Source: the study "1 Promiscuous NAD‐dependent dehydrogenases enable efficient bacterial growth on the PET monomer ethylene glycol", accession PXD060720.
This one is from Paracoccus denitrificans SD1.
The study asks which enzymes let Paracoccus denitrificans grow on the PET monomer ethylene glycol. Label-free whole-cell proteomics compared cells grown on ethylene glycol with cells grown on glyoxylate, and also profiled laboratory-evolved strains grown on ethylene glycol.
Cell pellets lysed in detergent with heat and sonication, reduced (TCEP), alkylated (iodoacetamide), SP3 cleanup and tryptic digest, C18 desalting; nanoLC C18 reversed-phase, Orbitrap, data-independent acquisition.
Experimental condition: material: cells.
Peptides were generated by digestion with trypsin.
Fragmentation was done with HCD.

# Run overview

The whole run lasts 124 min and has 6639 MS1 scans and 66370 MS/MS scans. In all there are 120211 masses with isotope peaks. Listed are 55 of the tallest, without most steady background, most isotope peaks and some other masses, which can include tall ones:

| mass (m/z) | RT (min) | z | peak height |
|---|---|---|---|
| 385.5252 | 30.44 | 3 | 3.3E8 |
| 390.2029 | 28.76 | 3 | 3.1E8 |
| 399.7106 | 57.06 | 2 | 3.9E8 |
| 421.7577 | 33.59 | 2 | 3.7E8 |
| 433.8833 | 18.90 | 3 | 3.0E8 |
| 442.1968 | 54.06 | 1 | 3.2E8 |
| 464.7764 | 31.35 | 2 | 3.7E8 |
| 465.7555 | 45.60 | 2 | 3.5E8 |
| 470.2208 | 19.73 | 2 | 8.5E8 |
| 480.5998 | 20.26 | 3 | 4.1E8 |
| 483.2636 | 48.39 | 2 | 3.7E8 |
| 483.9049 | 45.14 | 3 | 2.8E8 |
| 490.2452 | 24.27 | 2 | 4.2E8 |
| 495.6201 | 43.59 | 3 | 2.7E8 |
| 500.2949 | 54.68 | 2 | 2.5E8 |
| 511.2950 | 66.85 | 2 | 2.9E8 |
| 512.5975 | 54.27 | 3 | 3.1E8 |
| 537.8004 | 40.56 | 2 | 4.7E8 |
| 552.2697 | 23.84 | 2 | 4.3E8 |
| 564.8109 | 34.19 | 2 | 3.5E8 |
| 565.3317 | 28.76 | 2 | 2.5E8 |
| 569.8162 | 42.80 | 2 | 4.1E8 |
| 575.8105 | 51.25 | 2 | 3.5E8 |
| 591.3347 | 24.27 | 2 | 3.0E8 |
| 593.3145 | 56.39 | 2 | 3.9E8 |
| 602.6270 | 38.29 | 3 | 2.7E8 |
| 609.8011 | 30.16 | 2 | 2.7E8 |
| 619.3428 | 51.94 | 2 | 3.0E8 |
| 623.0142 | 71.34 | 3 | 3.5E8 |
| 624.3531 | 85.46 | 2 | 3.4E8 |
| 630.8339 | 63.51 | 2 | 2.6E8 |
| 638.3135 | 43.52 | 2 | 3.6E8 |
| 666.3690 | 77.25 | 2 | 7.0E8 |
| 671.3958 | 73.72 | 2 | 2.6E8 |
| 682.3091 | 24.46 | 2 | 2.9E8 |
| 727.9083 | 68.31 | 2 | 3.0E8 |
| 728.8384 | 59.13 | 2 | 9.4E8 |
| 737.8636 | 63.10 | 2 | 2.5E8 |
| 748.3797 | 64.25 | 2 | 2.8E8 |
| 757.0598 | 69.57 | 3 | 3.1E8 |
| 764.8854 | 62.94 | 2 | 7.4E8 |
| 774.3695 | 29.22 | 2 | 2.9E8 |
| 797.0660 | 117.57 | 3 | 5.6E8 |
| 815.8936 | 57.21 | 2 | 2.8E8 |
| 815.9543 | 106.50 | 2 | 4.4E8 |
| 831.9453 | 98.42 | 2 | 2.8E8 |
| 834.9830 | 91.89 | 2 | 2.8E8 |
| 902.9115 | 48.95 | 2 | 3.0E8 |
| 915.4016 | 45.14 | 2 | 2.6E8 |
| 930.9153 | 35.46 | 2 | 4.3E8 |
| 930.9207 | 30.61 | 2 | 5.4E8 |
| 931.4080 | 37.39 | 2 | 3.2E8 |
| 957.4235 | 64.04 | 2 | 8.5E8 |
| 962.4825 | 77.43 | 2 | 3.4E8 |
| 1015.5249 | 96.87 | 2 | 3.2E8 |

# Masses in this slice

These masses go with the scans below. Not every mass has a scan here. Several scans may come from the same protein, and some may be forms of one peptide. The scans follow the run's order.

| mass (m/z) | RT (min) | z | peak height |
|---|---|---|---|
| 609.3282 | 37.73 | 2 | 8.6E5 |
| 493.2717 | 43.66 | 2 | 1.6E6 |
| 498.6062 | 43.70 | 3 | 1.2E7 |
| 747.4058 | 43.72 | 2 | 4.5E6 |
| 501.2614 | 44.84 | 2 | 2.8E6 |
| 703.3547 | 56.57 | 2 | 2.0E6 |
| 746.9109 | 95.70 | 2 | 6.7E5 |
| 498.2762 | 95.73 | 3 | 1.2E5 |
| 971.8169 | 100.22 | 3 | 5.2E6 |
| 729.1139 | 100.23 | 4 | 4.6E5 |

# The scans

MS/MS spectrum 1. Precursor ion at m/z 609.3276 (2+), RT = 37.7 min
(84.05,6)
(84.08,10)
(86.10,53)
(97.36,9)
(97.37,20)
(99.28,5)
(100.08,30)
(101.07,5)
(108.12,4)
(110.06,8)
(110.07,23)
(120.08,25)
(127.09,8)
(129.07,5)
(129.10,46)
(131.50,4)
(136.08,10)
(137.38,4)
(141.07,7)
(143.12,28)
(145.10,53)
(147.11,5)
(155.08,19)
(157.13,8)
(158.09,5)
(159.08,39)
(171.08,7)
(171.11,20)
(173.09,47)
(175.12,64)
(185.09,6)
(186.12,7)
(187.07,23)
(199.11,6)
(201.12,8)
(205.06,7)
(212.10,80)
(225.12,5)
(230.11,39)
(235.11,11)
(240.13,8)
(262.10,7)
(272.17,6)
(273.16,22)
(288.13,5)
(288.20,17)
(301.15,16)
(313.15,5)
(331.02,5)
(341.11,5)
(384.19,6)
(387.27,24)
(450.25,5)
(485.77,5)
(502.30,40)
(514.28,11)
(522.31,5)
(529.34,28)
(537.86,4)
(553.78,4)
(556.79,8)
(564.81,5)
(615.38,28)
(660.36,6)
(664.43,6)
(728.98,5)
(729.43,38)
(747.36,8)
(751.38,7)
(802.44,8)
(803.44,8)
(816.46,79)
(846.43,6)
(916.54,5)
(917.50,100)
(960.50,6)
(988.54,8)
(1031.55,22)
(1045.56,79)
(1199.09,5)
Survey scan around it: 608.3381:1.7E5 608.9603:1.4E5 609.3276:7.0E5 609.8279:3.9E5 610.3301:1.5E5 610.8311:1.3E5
Putative peptide: ATGATSNIDVLR
Estimated probability: 99%
Source protein: Membrane fusion protein (MFP) family protein (Pden_2412, A1B4Q6)
Peaks accounted for:
175.12	y1+
288.20	y2+
387.27	y3+
502.30	y4+
615.38	y5+
729.43	y6+
816.46	y7+
917.50	y8+
988.54	y9+
1045.56	y10+
173.09	b2+
230.11	b3+
301.15	b4+
158.09	y1-NH3+
450.25	y8-H2O++
485.77	y9-H2O++
514.28	y10-H2O++
564.81	y11-H2O++
155.08	b2-H2O+
212.10	b3-H2O+
384.19	b5-H2O+
145.10	a2+
273.16	a4+
101.07	internal GA-CO
129.07	internal GA
141.07	internal TG-H2O
159.08	internal TG
86.10	immonium L/I

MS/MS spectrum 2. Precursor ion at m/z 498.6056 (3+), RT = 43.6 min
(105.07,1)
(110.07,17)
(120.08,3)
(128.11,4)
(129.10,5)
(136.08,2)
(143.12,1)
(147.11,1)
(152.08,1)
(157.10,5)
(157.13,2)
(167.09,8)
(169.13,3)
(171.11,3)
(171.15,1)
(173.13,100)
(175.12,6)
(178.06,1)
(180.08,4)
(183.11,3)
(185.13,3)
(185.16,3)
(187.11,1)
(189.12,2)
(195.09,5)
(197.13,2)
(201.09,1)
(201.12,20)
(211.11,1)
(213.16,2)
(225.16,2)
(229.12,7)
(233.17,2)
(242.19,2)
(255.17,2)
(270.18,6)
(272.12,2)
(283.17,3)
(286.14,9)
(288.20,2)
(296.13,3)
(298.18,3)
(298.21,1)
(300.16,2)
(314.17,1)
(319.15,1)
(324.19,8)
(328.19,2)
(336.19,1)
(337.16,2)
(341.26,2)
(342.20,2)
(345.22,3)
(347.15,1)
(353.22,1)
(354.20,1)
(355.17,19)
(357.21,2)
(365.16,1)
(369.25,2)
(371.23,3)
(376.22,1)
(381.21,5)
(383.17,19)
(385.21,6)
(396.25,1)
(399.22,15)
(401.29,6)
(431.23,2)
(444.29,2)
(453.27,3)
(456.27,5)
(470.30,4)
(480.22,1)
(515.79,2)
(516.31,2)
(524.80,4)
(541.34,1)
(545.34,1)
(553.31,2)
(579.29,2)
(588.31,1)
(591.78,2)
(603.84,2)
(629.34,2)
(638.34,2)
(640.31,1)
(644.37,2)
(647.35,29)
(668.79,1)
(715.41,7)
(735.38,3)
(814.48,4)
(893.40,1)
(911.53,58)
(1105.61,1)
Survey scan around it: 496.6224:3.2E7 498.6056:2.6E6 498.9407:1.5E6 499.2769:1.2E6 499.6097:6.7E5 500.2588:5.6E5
Putative peptide: SISTGHPVAQDLLR
Estimated probability: 99%
Source protein: Binding-protein-dependent transport systems inner membrane component (Pden_1249, A1B1G0)
Peaks accounted for:
175.12	y1+
288.20	y2+
401.29	y3+
516.31	y4+
644.37	y5+
715.41	y6+
814.48	y7+
911.53	y8+
456.27	y8++
524.80	y9++
1105.61	y10+
553.31	y10++
603.84	y11++
647.35	y12++
201.12	b2+
515.79	y9-H2O++
638.34	y12-H2O++
183.11	b2-H2O+
173.13	a2+
143.12	internal VA-CO
167.09	internal GH-CO
169.13	internal PV-CO
171.11	internal VA
195.09	internal GH
197.13	internal PV
229.12	internal DL
296.13	internal TGH
342.20	internal DLL
383.17	internal STGH
110.07	immonium H

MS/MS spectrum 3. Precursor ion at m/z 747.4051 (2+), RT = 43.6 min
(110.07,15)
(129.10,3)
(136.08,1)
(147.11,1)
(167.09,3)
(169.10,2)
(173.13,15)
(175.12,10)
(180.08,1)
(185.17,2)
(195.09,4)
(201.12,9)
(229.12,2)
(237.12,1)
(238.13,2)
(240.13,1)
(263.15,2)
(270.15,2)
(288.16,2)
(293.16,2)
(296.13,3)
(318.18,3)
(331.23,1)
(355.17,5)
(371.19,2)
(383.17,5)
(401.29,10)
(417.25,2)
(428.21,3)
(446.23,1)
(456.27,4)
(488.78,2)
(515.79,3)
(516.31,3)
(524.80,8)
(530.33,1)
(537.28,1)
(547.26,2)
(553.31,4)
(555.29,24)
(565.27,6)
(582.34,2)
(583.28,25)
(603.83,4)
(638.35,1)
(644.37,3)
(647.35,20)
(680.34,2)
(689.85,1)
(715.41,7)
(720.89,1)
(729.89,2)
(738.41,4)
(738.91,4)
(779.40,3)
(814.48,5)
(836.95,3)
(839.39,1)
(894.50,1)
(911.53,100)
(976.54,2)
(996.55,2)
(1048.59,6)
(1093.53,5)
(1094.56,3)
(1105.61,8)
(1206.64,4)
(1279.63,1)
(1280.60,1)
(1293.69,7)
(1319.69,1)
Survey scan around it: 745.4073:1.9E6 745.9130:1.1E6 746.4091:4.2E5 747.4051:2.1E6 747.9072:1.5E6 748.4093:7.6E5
Same neutral mass as scan 2, in a different charge state and at about the same time. Shared peaks include scan 2's y7+, y8+, y8++, y9++, y10+, y10++, y11++ and y12++.
Putative peptide: SISTGHPVAQDLLR
Estimated probability: 99%
Source protein: Binding-protein-dependent transport systems inner membrane component (Pden_1249, A1B1G0)
Peaks accounted for:
175.12	y1+
401.29	y3+
516.31	y4+
644.37	y5+
715.41	y6+
814.48	y7+
911.53	y8+
456.27	y8++
1048.59	y9+
524.80	y9++
1105.61	y10+
553.31	y10++
603.83	y11++
1293.69	y12+
647.35	y12++
201.12	b2+
288.16	b3+
446.23	b5+
583.28	b6+
680.34	b7+
779.40	b8+
1093.53	b11+
547.26	b11++
1319.69	b13+
894.50	y8-NH3+
515.79	y9-H2O++
638.35	y12-H2O++
270.15	b3-H2O+
371.19	b4-H2O+
428.21	b5-H2O+
565.27	b6-H2O+
173.13	a2+
555.29	a6+
738.41	p-H2O++
167.09	internal GH-CO
195.09	internal GH
229.12	internal DL
296.13	internal TGH
383.17	internal STGH
110.07	immonium H
738.91	p-H2O++ 13C

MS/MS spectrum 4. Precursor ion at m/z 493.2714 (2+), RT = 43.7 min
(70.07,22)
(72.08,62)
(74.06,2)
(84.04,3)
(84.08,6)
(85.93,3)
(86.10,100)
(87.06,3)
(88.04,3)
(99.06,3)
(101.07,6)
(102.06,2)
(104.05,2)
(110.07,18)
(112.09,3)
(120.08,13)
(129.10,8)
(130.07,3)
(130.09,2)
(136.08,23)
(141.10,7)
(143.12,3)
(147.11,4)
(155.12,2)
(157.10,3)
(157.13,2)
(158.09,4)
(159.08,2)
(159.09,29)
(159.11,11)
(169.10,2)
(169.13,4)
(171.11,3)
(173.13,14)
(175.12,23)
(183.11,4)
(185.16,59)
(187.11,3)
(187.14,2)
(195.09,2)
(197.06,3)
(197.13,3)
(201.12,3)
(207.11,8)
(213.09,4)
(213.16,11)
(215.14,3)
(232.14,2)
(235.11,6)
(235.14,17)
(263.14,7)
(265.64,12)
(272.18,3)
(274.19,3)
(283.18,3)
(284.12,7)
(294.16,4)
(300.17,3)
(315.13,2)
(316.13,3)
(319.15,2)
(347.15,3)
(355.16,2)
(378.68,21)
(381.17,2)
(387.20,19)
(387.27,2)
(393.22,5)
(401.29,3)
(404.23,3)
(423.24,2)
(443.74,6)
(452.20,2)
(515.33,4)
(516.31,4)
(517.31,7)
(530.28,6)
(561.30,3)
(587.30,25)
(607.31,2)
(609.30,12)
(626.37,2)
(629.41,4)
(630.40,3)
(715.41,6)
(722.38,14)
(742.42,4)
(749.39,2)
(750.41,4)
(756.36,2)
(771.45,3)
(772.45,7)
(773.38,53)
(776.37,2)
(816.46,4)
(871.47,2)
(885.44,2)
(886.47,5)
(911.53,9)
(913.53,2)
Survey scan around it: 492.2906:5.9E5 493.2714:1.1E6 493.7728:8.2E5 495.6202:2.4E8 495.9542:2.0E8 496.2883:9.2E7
Putative peptide: VIWGHAFR
Estimated probability: 99%
Source protein: Binding-protein-dependent transport systems inner membrane component (Pden_1249, A1B1G0)
Peaks accounted for:
175.12	y1+
393.22	y3+
530.28	y4+
265.64	y4++
587.30	y5+
294.16	y5++
773.38	y6+
387.20	y6++
886.47	y7+
443.74	y7++
213.16	b2+
158.09	y1-NH3+
756.36	y6-NH3+
378.68	y6-NH3++
185.16	a2+
195.09	internal GH
272.18	internal IW-CO
300.17	internal IW
381.17	internal WGH
452.20	internal WGHA
72.08	immonium V
86.10	immonium L/I
110.07	immonium H
112.09	immonium R-NH3
120.08	immonium F
159.09	immonium W

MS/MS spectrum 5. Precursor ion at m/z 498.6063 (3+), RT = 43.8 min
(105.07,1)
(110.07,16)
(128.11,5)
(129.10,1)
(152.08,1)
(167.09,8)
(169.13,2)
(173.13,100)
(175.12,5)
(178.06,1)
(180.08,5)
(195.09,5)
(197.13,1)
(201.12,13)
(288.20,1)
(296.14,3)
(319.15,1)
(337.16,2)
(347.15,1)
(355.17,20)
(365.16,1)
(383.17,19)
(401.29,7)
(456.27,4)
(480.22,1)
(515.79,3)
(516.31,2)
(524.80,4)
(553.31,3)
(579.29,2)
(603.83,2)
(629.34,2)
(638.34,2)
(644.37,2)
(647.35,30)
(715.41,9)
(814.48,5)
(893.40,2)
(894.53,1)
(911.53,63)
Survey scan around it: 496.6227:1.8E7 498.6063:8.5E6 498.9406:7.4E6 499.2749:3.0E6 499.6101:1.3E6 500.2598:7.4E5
Same neutral mass as scan 3, in a different charge state and at about the same time. The peaks in common include scan 3's y6+, y7+, y8+, y8++, y9++, y10++, y11++ and y12++.
Putative peptide: SISTGHPVAQDLLR
Estimated probability: 99%
Source protein: Binding-protein-dependent transport systems inner membrane component (Pden_1249, A1B1G0)
Peaks accounted for:
175.12	y1+
288.20	y2+
401.29	y3+
516.31	y4+
644.37	y5+
715.41	y6+
814.48	y7+
911.53	y8+
456.27	y8++
524.80	y9++
553.31	y10++
603.83	y11++
647.35	y12++
201.12	b2+
515.79	y9-H2O++
638.34	y12-H2O++
173.13	a2+
167.09	internal GH-CO
169.13	internal PV-CO
195.09	internal GH
197.13	internal PV
296.14	internal TGH
383.17	internal STGH
110.07	immonium H

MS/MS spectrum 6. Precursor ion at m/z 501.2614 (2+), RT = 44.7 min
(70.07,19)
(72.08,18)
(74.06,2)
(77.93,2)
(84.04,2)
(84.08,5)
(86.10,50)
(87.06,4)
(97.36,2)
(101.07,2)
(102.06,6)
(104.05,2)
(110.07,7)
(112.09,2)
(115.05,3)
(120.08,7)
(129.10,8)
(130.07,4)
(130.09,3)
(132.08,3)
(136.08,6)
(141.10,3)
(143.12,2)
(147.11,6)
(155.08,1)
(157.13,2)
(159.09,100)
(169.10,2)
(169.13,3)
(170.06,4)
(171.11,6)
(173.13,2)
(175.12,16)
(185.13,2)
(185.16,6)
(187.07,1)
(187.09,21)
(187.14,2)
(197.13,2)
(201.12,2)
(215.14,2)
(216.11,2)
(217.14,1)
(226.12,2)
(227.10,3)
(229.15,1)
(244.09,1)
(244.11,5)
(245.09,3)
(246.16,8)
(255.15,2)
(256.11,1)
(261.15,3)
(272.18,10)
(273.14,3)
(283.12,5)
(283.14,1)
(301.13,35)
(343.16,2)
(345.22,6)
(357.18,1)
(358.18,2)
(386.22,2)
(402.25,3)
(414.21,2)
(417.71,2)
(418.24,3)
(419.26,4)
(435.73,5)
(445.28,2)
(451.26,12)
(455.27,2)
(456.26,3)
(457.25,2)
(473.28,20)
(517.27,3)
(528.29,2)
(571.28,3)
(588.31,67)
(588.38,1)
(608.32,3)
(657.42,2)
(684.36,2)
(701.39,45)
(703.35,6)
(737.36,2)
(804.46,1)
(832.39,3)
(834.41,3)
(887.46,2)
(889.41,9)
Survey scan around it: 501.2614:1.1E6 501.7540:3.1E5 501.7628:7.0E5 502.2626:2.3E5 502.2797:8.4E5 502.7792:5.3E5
Putative peptide: GGWIDQVAR
Estimated probability: 99%
Source protein: Binding-protein-dependent transport systems inner membrane component (Pden_1249, A1B1G0)
Peaks accounted for:
175.12	y1+
246.16	y2+
345.22	y3+
473.28	y4+
588.31	y5+
701.39	y6+
887.46	y7+
115.05	b2+
301.13	b3+
414.21	b4+
455.27	y4-H2O+
456.26	y4-NH3+
571.28	y5-NH3+
684.36	y6-NH3+
435.73	y7-NH3++
283.12	b3-H2O+
87.06	a2+
273.14	a3+
386.22	a4+
343.16	internal DQV
357.18	internal IDQ
72.08	immonium V
84.04	immonium Q-NH3
86.10	immonium L/I
101.07	immonium Q
112.09	immonium R-NH3
159.09	immonium W
Apparently also in the isolation window: LGEWDLNR/2 at m/z 501.75, with b2+ 171.11, y3+ 402.25, y5+ 703.35, y6+ 832.39, y7+ 889.41

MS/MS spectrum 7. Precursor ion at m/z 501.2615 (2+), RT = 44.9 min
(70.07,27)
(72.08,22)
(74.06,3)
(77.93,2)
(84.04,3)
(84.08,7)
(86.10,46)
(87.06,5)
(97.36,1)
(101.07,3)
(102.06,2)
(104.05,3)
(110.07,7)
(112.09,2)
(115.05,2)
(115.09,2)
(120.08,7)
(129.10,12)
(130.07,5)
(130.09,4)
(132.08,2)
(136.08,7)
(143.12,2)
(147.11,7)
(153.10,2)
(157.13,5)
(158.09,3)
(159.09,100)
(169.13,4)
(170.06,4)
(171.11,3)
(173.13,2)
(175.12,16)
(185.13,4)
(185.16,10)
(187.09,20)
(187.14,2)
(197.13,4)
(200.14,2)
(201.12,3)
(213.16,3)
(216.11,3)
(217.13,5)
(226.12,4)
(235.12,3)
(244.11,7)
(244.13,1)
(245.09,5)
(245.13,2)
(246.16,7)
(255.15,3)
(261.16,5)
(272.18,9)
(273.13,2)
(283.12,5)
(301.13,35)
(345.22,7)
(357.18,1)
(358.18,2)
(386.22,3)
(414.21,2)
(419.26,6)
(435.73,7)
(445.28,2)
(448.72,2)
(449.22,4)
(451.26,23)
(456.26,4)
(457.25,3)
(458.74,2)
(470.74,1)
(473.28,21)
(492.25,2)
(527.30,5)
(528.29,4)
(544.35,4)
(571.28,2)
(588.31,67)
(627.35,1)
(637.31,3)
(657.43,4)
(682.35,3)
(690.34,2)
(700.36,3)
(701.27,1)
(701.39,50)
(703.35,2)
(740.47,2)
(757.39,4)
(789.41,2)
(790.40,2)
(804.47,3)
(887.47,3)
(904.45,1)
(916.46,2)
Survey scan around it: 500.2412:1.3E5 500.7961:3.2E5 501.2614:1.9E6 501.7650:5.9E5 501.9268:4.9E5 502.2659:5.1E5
Same precursor as scan 6 and at about the same time. Shared peaks include scan 6's b3+, y1+, y2+, y3+, y4+, y5+, y6+ and y7+.
Putative peptide: GGWIDQVAR
Estimated probability: 99%
Source protein: Binding-protein-dependent transport systems inner membrane component (Pden_1249, A1B1G0)
Peaks accounted for:
175.12	y1+
246.16	y2+
345.22	y3+
473.28	y4+
588.31	y5+
701.39	y6+
887.47	y7+
115.05	b2+
301.13	b3+
158.09	y1-NH3+
456.26	y4-NH3+
571.28	y5-NH3+
435.73	y7-NH3++
283.12	b3-H2O+
87.06	a2+
273.13	a3+
143.12	internal VA-CO
171.11	internal VA
72.08	immonium V
84.04	immonium Q-NH3
86.10	immonium L/I
101.07	immonium Q
112.09	immonium R-NH3
159.09	immonium W

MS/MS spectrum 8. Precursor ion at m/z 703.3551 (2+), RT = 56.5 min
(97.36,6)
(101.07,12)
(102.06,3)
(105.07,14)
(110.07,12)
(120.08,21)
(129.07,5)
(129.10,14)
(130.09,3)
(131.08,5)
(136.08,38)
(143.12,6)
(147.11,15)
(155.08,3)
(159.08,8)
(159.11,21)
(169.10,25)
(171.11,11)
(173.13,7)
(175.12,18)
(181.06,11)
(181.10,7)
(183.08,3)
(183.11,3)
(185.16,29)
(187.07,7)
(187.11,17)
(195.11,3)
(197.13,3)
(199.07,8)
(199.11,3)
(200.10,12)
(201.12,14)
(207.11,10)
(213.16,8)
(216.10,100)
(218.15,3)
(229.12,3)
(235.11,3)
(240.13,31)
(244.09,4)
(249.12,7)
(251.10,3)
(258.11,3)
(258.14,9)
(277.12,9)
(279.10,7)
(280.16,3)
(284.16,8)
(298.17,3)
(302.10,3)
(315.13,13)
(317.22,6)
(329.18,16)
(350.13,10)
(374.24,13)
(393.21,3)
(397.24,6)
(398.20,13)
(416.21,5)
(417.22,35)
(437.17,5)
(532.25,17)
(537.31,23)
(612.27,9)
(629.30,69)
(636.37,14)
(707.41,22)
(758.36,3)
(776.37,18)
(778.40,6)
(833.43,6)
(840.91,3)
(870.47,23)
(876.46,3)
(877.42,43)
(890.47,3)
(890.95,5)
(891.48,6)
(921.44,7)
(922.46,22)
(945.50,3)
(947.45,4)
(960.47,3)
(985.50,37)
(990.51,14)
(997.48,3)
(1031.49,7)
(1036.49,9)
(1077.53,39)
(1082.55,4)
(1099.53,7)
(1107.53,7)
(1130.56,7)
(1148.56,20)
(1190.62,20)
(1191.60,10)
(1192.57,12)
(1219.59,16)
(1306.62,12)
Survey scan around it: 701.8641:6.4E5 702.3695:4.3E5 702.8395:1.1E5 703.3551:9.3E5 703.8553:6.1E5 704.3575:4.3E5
Putative peptide: VSAYDYAVYGGLK
Estimated probability: 99%
Source protein: Membrane fusion protein (MFP) family protein (Pden_2412, A1B4Q6)
Peaks accounted for:
147.11	y1+
317.22	y3+
374.24	y4+
537.31	y5+
636.37	y6+
707.41	y7+
870.47	y8+
985.50	y9+
1148.56	y10+
1219.59	y11+
1306.62	y12+
187.11	b2+
258.14	b3+
129.10	y1-H2O+
130.09	y1-NH3+
1130.56	y10-H2O+
169.10	b2-H2O+
240.13	b3-H2O+
159.11	a2+
350.13	internal AYD
437.17	internal SAYD
136.08	immonium Y
Apparently also in the isolation window: SQISLTFPDGNAR/2 at m/z 703.36, with y1+ 175.12, b2+ 216.10, b3+ 329.18, b4+ 416.21, y4+ 417.22, y6+ 629.30, y7+ 776.37, y8+ 877.42, y10+ 1077.53, y11+ 1190.62

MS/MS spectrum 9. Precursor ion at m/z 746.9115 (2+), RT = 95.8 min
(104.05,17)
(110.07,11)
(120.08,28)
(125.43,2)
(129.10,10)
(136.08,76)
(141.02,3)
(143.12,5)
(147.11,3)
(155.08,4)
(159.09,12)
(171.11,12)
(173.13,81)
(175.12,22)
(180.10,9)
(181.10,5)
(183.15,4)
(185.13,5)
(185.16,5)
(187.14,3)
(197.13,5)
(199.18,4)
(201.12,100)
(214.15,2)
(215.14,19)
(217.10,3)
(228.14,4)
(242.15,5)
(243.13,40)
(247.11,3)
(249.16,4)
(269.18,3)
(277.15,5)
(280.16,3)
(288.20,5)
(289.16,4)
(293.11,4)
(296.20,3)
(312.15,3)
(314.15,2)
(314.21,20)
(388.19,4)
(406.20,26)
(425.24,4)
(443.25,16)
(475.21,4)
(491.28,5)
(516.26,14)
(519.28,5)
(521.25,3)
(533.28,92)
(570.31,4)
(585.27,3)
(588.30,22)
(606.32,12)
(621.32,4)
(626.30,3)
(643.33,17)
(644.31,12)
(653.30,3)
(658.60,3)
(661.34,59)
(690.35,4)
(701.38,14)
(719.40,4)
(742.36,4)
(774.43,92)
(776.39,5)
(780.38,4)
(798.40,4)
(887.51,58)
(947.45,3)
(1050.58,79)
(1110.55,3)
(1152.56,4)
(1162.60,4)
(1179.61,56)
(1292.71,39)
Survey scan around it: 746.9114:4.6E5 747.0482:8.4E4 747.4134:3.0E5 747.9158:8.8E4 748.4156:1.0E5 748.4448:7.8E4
Putative peptide: TVLEYLIQPFNR
Estimated probability: 99%
Source protein: Membrane fusion protein (MFP) family protein (Pden_2412, A1B4Q6)
Peaks accounted for:
175.12	y1+
289.16	y2+
533.28	y4+
661.34	y5+
774.43	y6+
887.51	y7+
1050.58	y8+
1179.61	y9+
1292.71	y10+
201.12	b2+
314.21	b3+
443.25	b4+
606.32	b5+
719.40	b6+
516.26	y4-NH3+
644.31	y5-NH3+
1162.60	y9-NH3+
296.20	b3-H2O+
425.24	b4-H2O+
588.30	b5-H2O+
701.38	b6-H2O+
173.13	a2+
214.15	internal IQ-CO
215.14	internal LE-CO
242.15	internal IQ
243.13	internal LE
249.16	internal YL-CO
277.15	internal YL
293.11	internal EY
388.19	internal LEY-H2O
406.20	internal LEY
519.28	internal LEYL
120.08	immonium F
136.08	immonium Y

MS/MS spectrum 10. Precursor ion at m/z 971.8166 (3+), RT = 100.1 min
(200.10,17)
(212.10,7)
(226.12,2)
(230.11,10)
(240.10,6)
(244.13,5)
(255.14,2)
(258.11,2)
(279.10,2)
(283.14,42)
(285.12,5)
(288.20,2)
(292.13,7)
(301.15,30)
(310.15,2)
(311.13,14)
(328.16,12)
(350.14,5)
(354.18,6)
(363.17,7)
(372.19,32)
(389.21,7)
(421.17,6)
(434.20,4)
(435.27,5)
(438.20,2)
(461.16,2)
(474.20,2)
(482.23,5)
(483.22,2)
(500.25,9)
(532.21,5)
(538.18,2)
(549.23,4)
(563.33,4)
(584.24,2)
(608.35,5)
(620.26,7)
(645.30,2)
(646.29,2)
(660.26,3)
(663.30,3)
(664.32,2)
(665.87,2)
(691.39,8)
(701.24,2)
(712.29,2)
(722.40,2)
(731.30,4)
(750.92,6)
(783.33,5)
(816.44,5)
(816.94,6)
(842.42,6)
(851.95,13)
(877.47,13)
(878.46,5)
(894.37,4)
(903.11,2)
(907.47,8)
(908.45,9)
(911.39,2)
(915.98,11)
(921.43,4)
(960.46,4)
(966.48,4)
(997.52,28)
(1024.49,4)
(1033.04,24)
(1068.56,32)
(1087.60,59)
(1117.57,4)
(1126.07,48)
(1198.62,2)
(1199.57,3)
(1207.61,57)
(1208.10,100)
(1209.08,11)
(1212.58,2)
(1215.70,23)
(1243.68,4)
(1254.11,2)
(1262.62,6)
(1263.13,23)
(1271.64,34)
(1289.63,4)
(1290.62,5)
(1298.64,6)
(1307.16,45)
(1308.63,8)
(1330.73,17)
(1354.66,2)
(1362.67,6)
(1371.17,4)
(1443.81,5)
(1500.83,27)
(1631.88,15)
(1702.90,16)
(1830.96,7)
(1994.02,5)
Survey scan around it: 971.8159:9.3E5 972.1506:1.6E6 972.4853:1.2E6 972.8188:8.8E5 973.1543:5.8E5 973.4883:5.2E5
Putative peptide: ATQAQYDAAYQAMGLDKPIWQQFLR
Estimated probability: 99%
Source protein: Binding-protein-dependent transport systems inner membrane component (Pden_1249, A1B1G0)
Peaks accounted for:
288.20	y2+
435.27	y3+
563.33	y4+
691.39	y5+
877.47	y6+
1087.60	y8+
1215.70	y9+
608.35	y9++
1330.73	y10+
665.87	y10++
1443.81	y11+
722.40	y11++
1500.83	y12+
750.92	y12++
1631.88	y13+
816.44	y13++
1702.90	y14+
851.95	y14++
1830.96	y15+
915.98	y15++
1994.02	y16+
997.52	y16++
1033.04	y17++
1068.56	y18++
1126.07	y19++
1207.61	y20++
1271.64	y21++
1307.16	y22++
1371.17	y23++
301.15	b3+
372.19	b4+
500.25	b5+
663.30	b6+
907.47	y15-NH3++
1117.57	y19-NH3++
1198.62	y20-H2O++
1262.62	y21-H2O++
1263.13	y21-NH3++
1298.64	y22-NH3++
1362.67	y23-NH3++
283.14	b3-H2O+
354.18	b4-H2O+
482.23	b5-H2O+
483.22	b5-NH3+
645.30	b6-H2O+
646.29	b6-NH3+
200.10	internal QA
212.10	internal TQ-H2O
230.11	internal TQ
244.13	internal DK
258.11	internal DAA
279.10	internal YD
292.13	internal QY
328.16	internal QAQ
350.14	internal YDA
363.17	internal AQY
421.17	internal YDAA
434.20	internal AAYQ
816.94	y13++ 13C
1208.10	y20++ 13C

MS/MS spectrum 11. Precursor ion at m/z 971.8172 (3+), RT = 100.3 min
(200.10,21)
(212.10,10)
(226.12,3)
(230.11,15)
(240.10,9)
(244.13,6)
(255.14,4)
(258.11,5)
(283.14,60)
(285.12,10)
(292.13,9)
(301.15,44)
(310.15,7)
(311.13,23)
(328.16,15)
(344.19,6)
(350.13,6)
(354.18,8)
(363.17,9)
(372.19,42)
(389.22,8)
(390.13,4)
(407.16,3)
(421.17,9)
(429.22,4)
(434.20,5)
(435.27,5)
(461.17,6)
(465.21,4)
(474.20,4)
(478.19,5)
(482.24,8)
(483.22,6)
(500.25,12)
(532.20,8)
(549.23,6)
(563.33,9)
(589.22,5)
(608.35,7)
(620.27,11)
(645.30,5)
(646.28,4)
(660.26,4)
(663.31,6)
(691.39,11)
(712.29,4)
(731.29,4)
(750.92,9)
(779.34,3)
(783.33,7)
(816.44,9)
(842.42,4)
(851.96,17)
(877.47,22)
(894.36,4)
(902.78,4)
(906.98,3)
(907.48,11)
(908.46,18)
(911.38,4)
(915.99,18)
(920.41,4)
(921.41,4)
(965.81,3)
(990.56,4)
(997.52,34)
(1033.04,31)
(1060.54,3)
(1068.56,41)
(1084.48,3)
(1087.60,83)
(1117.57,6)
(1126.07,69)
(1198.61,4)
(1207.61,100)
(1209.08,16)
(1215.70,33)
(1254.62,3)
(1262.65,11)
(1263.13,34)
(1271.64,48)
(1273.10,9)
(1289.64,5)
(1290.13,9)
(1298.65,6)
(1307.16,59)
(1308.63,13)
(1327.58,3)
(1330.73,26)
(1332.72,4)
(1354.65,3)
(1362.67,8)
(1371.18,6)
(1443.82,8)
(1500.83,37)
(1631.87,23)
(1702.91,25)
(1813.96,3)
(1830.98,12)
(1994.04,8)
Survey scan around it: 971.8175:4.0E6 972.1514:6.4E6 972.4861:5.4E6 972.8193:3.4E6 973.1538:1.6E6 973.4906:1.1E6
The same precursor as scan 10 and at about the same time. Recurring here: scan 10's y16++, y17++, y18++, y19++, y20++, y21++, y22++ and y23++.
Putative peptide: ATQAQYDAAYQAMGLDKPIWQQFLR
Estimated probability: 99%
Source protein: Binding-protein-dependent transport systems inner membrane component (Pden_1249, A1B1G0)
Peaks accounted for:
435.27	y3+
563.33	y4+
691.39	y5+
877.47	y6+
990.56	y7+
1087.60	y8+
1215.70	y9+
608.35	y9++
1330.73	y10+
1443.82	y11+
1500.83	y12+
750.92	y12++
1631.87	y13+
816.44	y13++
1702.91	y14+
851.96	y14++
1830.98	y15+
915.99	y15++
1994.04	y16+
997.52	y16++
1033.04	y17++
1068.56	y18++
1126.07	y19++
1207.61	y20++
1271.64	y21++
1307.16	y22++
1371.18	y23++
301.15	b3+
372.19	b4+
500.25	b5+
663.31	b6+
920.41	b9+
1813.96	y15-NH3+
906.98	y15-H2O++
907.48	y15-NH3++
1117.57	y19-NH3++
1263.13	y21-NH3++
1362.67	y23-NH3++
283.14	b3-H2O+
354.18	b4-H2O+
482.24	b5-H2O+
483.22	b5-NH3+
645.30	b6-H2O+
646.28	b6-NH3+
344.19	a4+
965.81	p-H2O+++
200.10	internal QA
212.10	internal TQ-H2O
230.11	internal TQ
244.13	internal DK
258.11	internal DAA
292.13	internal QY
328.16	internal QAQ
350.13	internal YDA
363.17	internal AQY
389.22	internal QFL
407.16	internal QYD
421.17	internal YDAA
434.20	internal AAYQ
478.19	internal AQYD
921.41	b9+ 13C

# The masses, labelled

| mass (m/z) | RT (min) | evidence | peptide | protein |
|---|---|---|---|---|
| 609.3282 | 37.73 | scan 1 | ATGATSNIDVLR | Membrane fusion protein (MFP) family protein (A1B4Q6) |
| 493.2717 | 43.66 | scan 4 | VIWGHAFR | Binding-protein-dependent transport systems inner membrane component (A1B1G0) |
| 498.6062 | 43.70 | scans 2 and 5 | SISTGHPVAQDLLR | Binding-protein-dependent transport systems inner membrane component (A1B1G0) |
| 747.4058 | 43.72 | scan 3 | SISTGHPVAQDLLR | Binding-protein-dependent transport systems inner membrane component (A1B1G0) |
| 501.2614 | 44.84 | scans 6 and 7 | GGWIDQVAR | Binding-protein-dependent transport systems inner membrane component (A1B1G0) |
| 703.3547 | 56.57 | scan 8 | VSAYDYAVYGGLK | Membrane fusion protein (MFP) family protein (A1B4Q6) |
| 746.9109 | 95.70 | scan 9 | TVLEYLIQPFNR | Membrane fusion protein (MFP) family protein (A1B4Q6) |
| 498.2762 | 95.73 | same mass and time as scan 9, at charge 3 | TVLEYLIQPFNR | Membrane fusion protein (MFP) family protein (A1B4Q6) |
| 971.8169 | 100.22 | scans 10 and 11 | ATQAQYDAAYQAMGLDKPIWQQFLR | Binding-protein-dependent transport systems inner membrane component (A1B1G0) |
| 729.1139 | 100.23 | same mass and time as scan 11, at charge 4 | ATQAQYDAAYQAMGLDKPIWQQFLR | Binding-protein-dependent transport systems inner membrane component (A1B1G0) |

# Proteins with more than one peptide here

- Scans 1, 8 and 9: 3 peptides of Membrane fusion protein (MFP) family protein (Pden_2412, A1B4Q6). These scans cover residues 185-196, 309-321 and 380-391 of its 399 residues.
- Scans 2, 3, 4, 5, 6, 7, 10 and 11: 4 peptides of Binding-protein-dependent transport systems inner membrane component (Pden_1249, A1B1G0). These scans cover residues 61-85, 98-111, 143-151 and 266-273 of its 352 residues.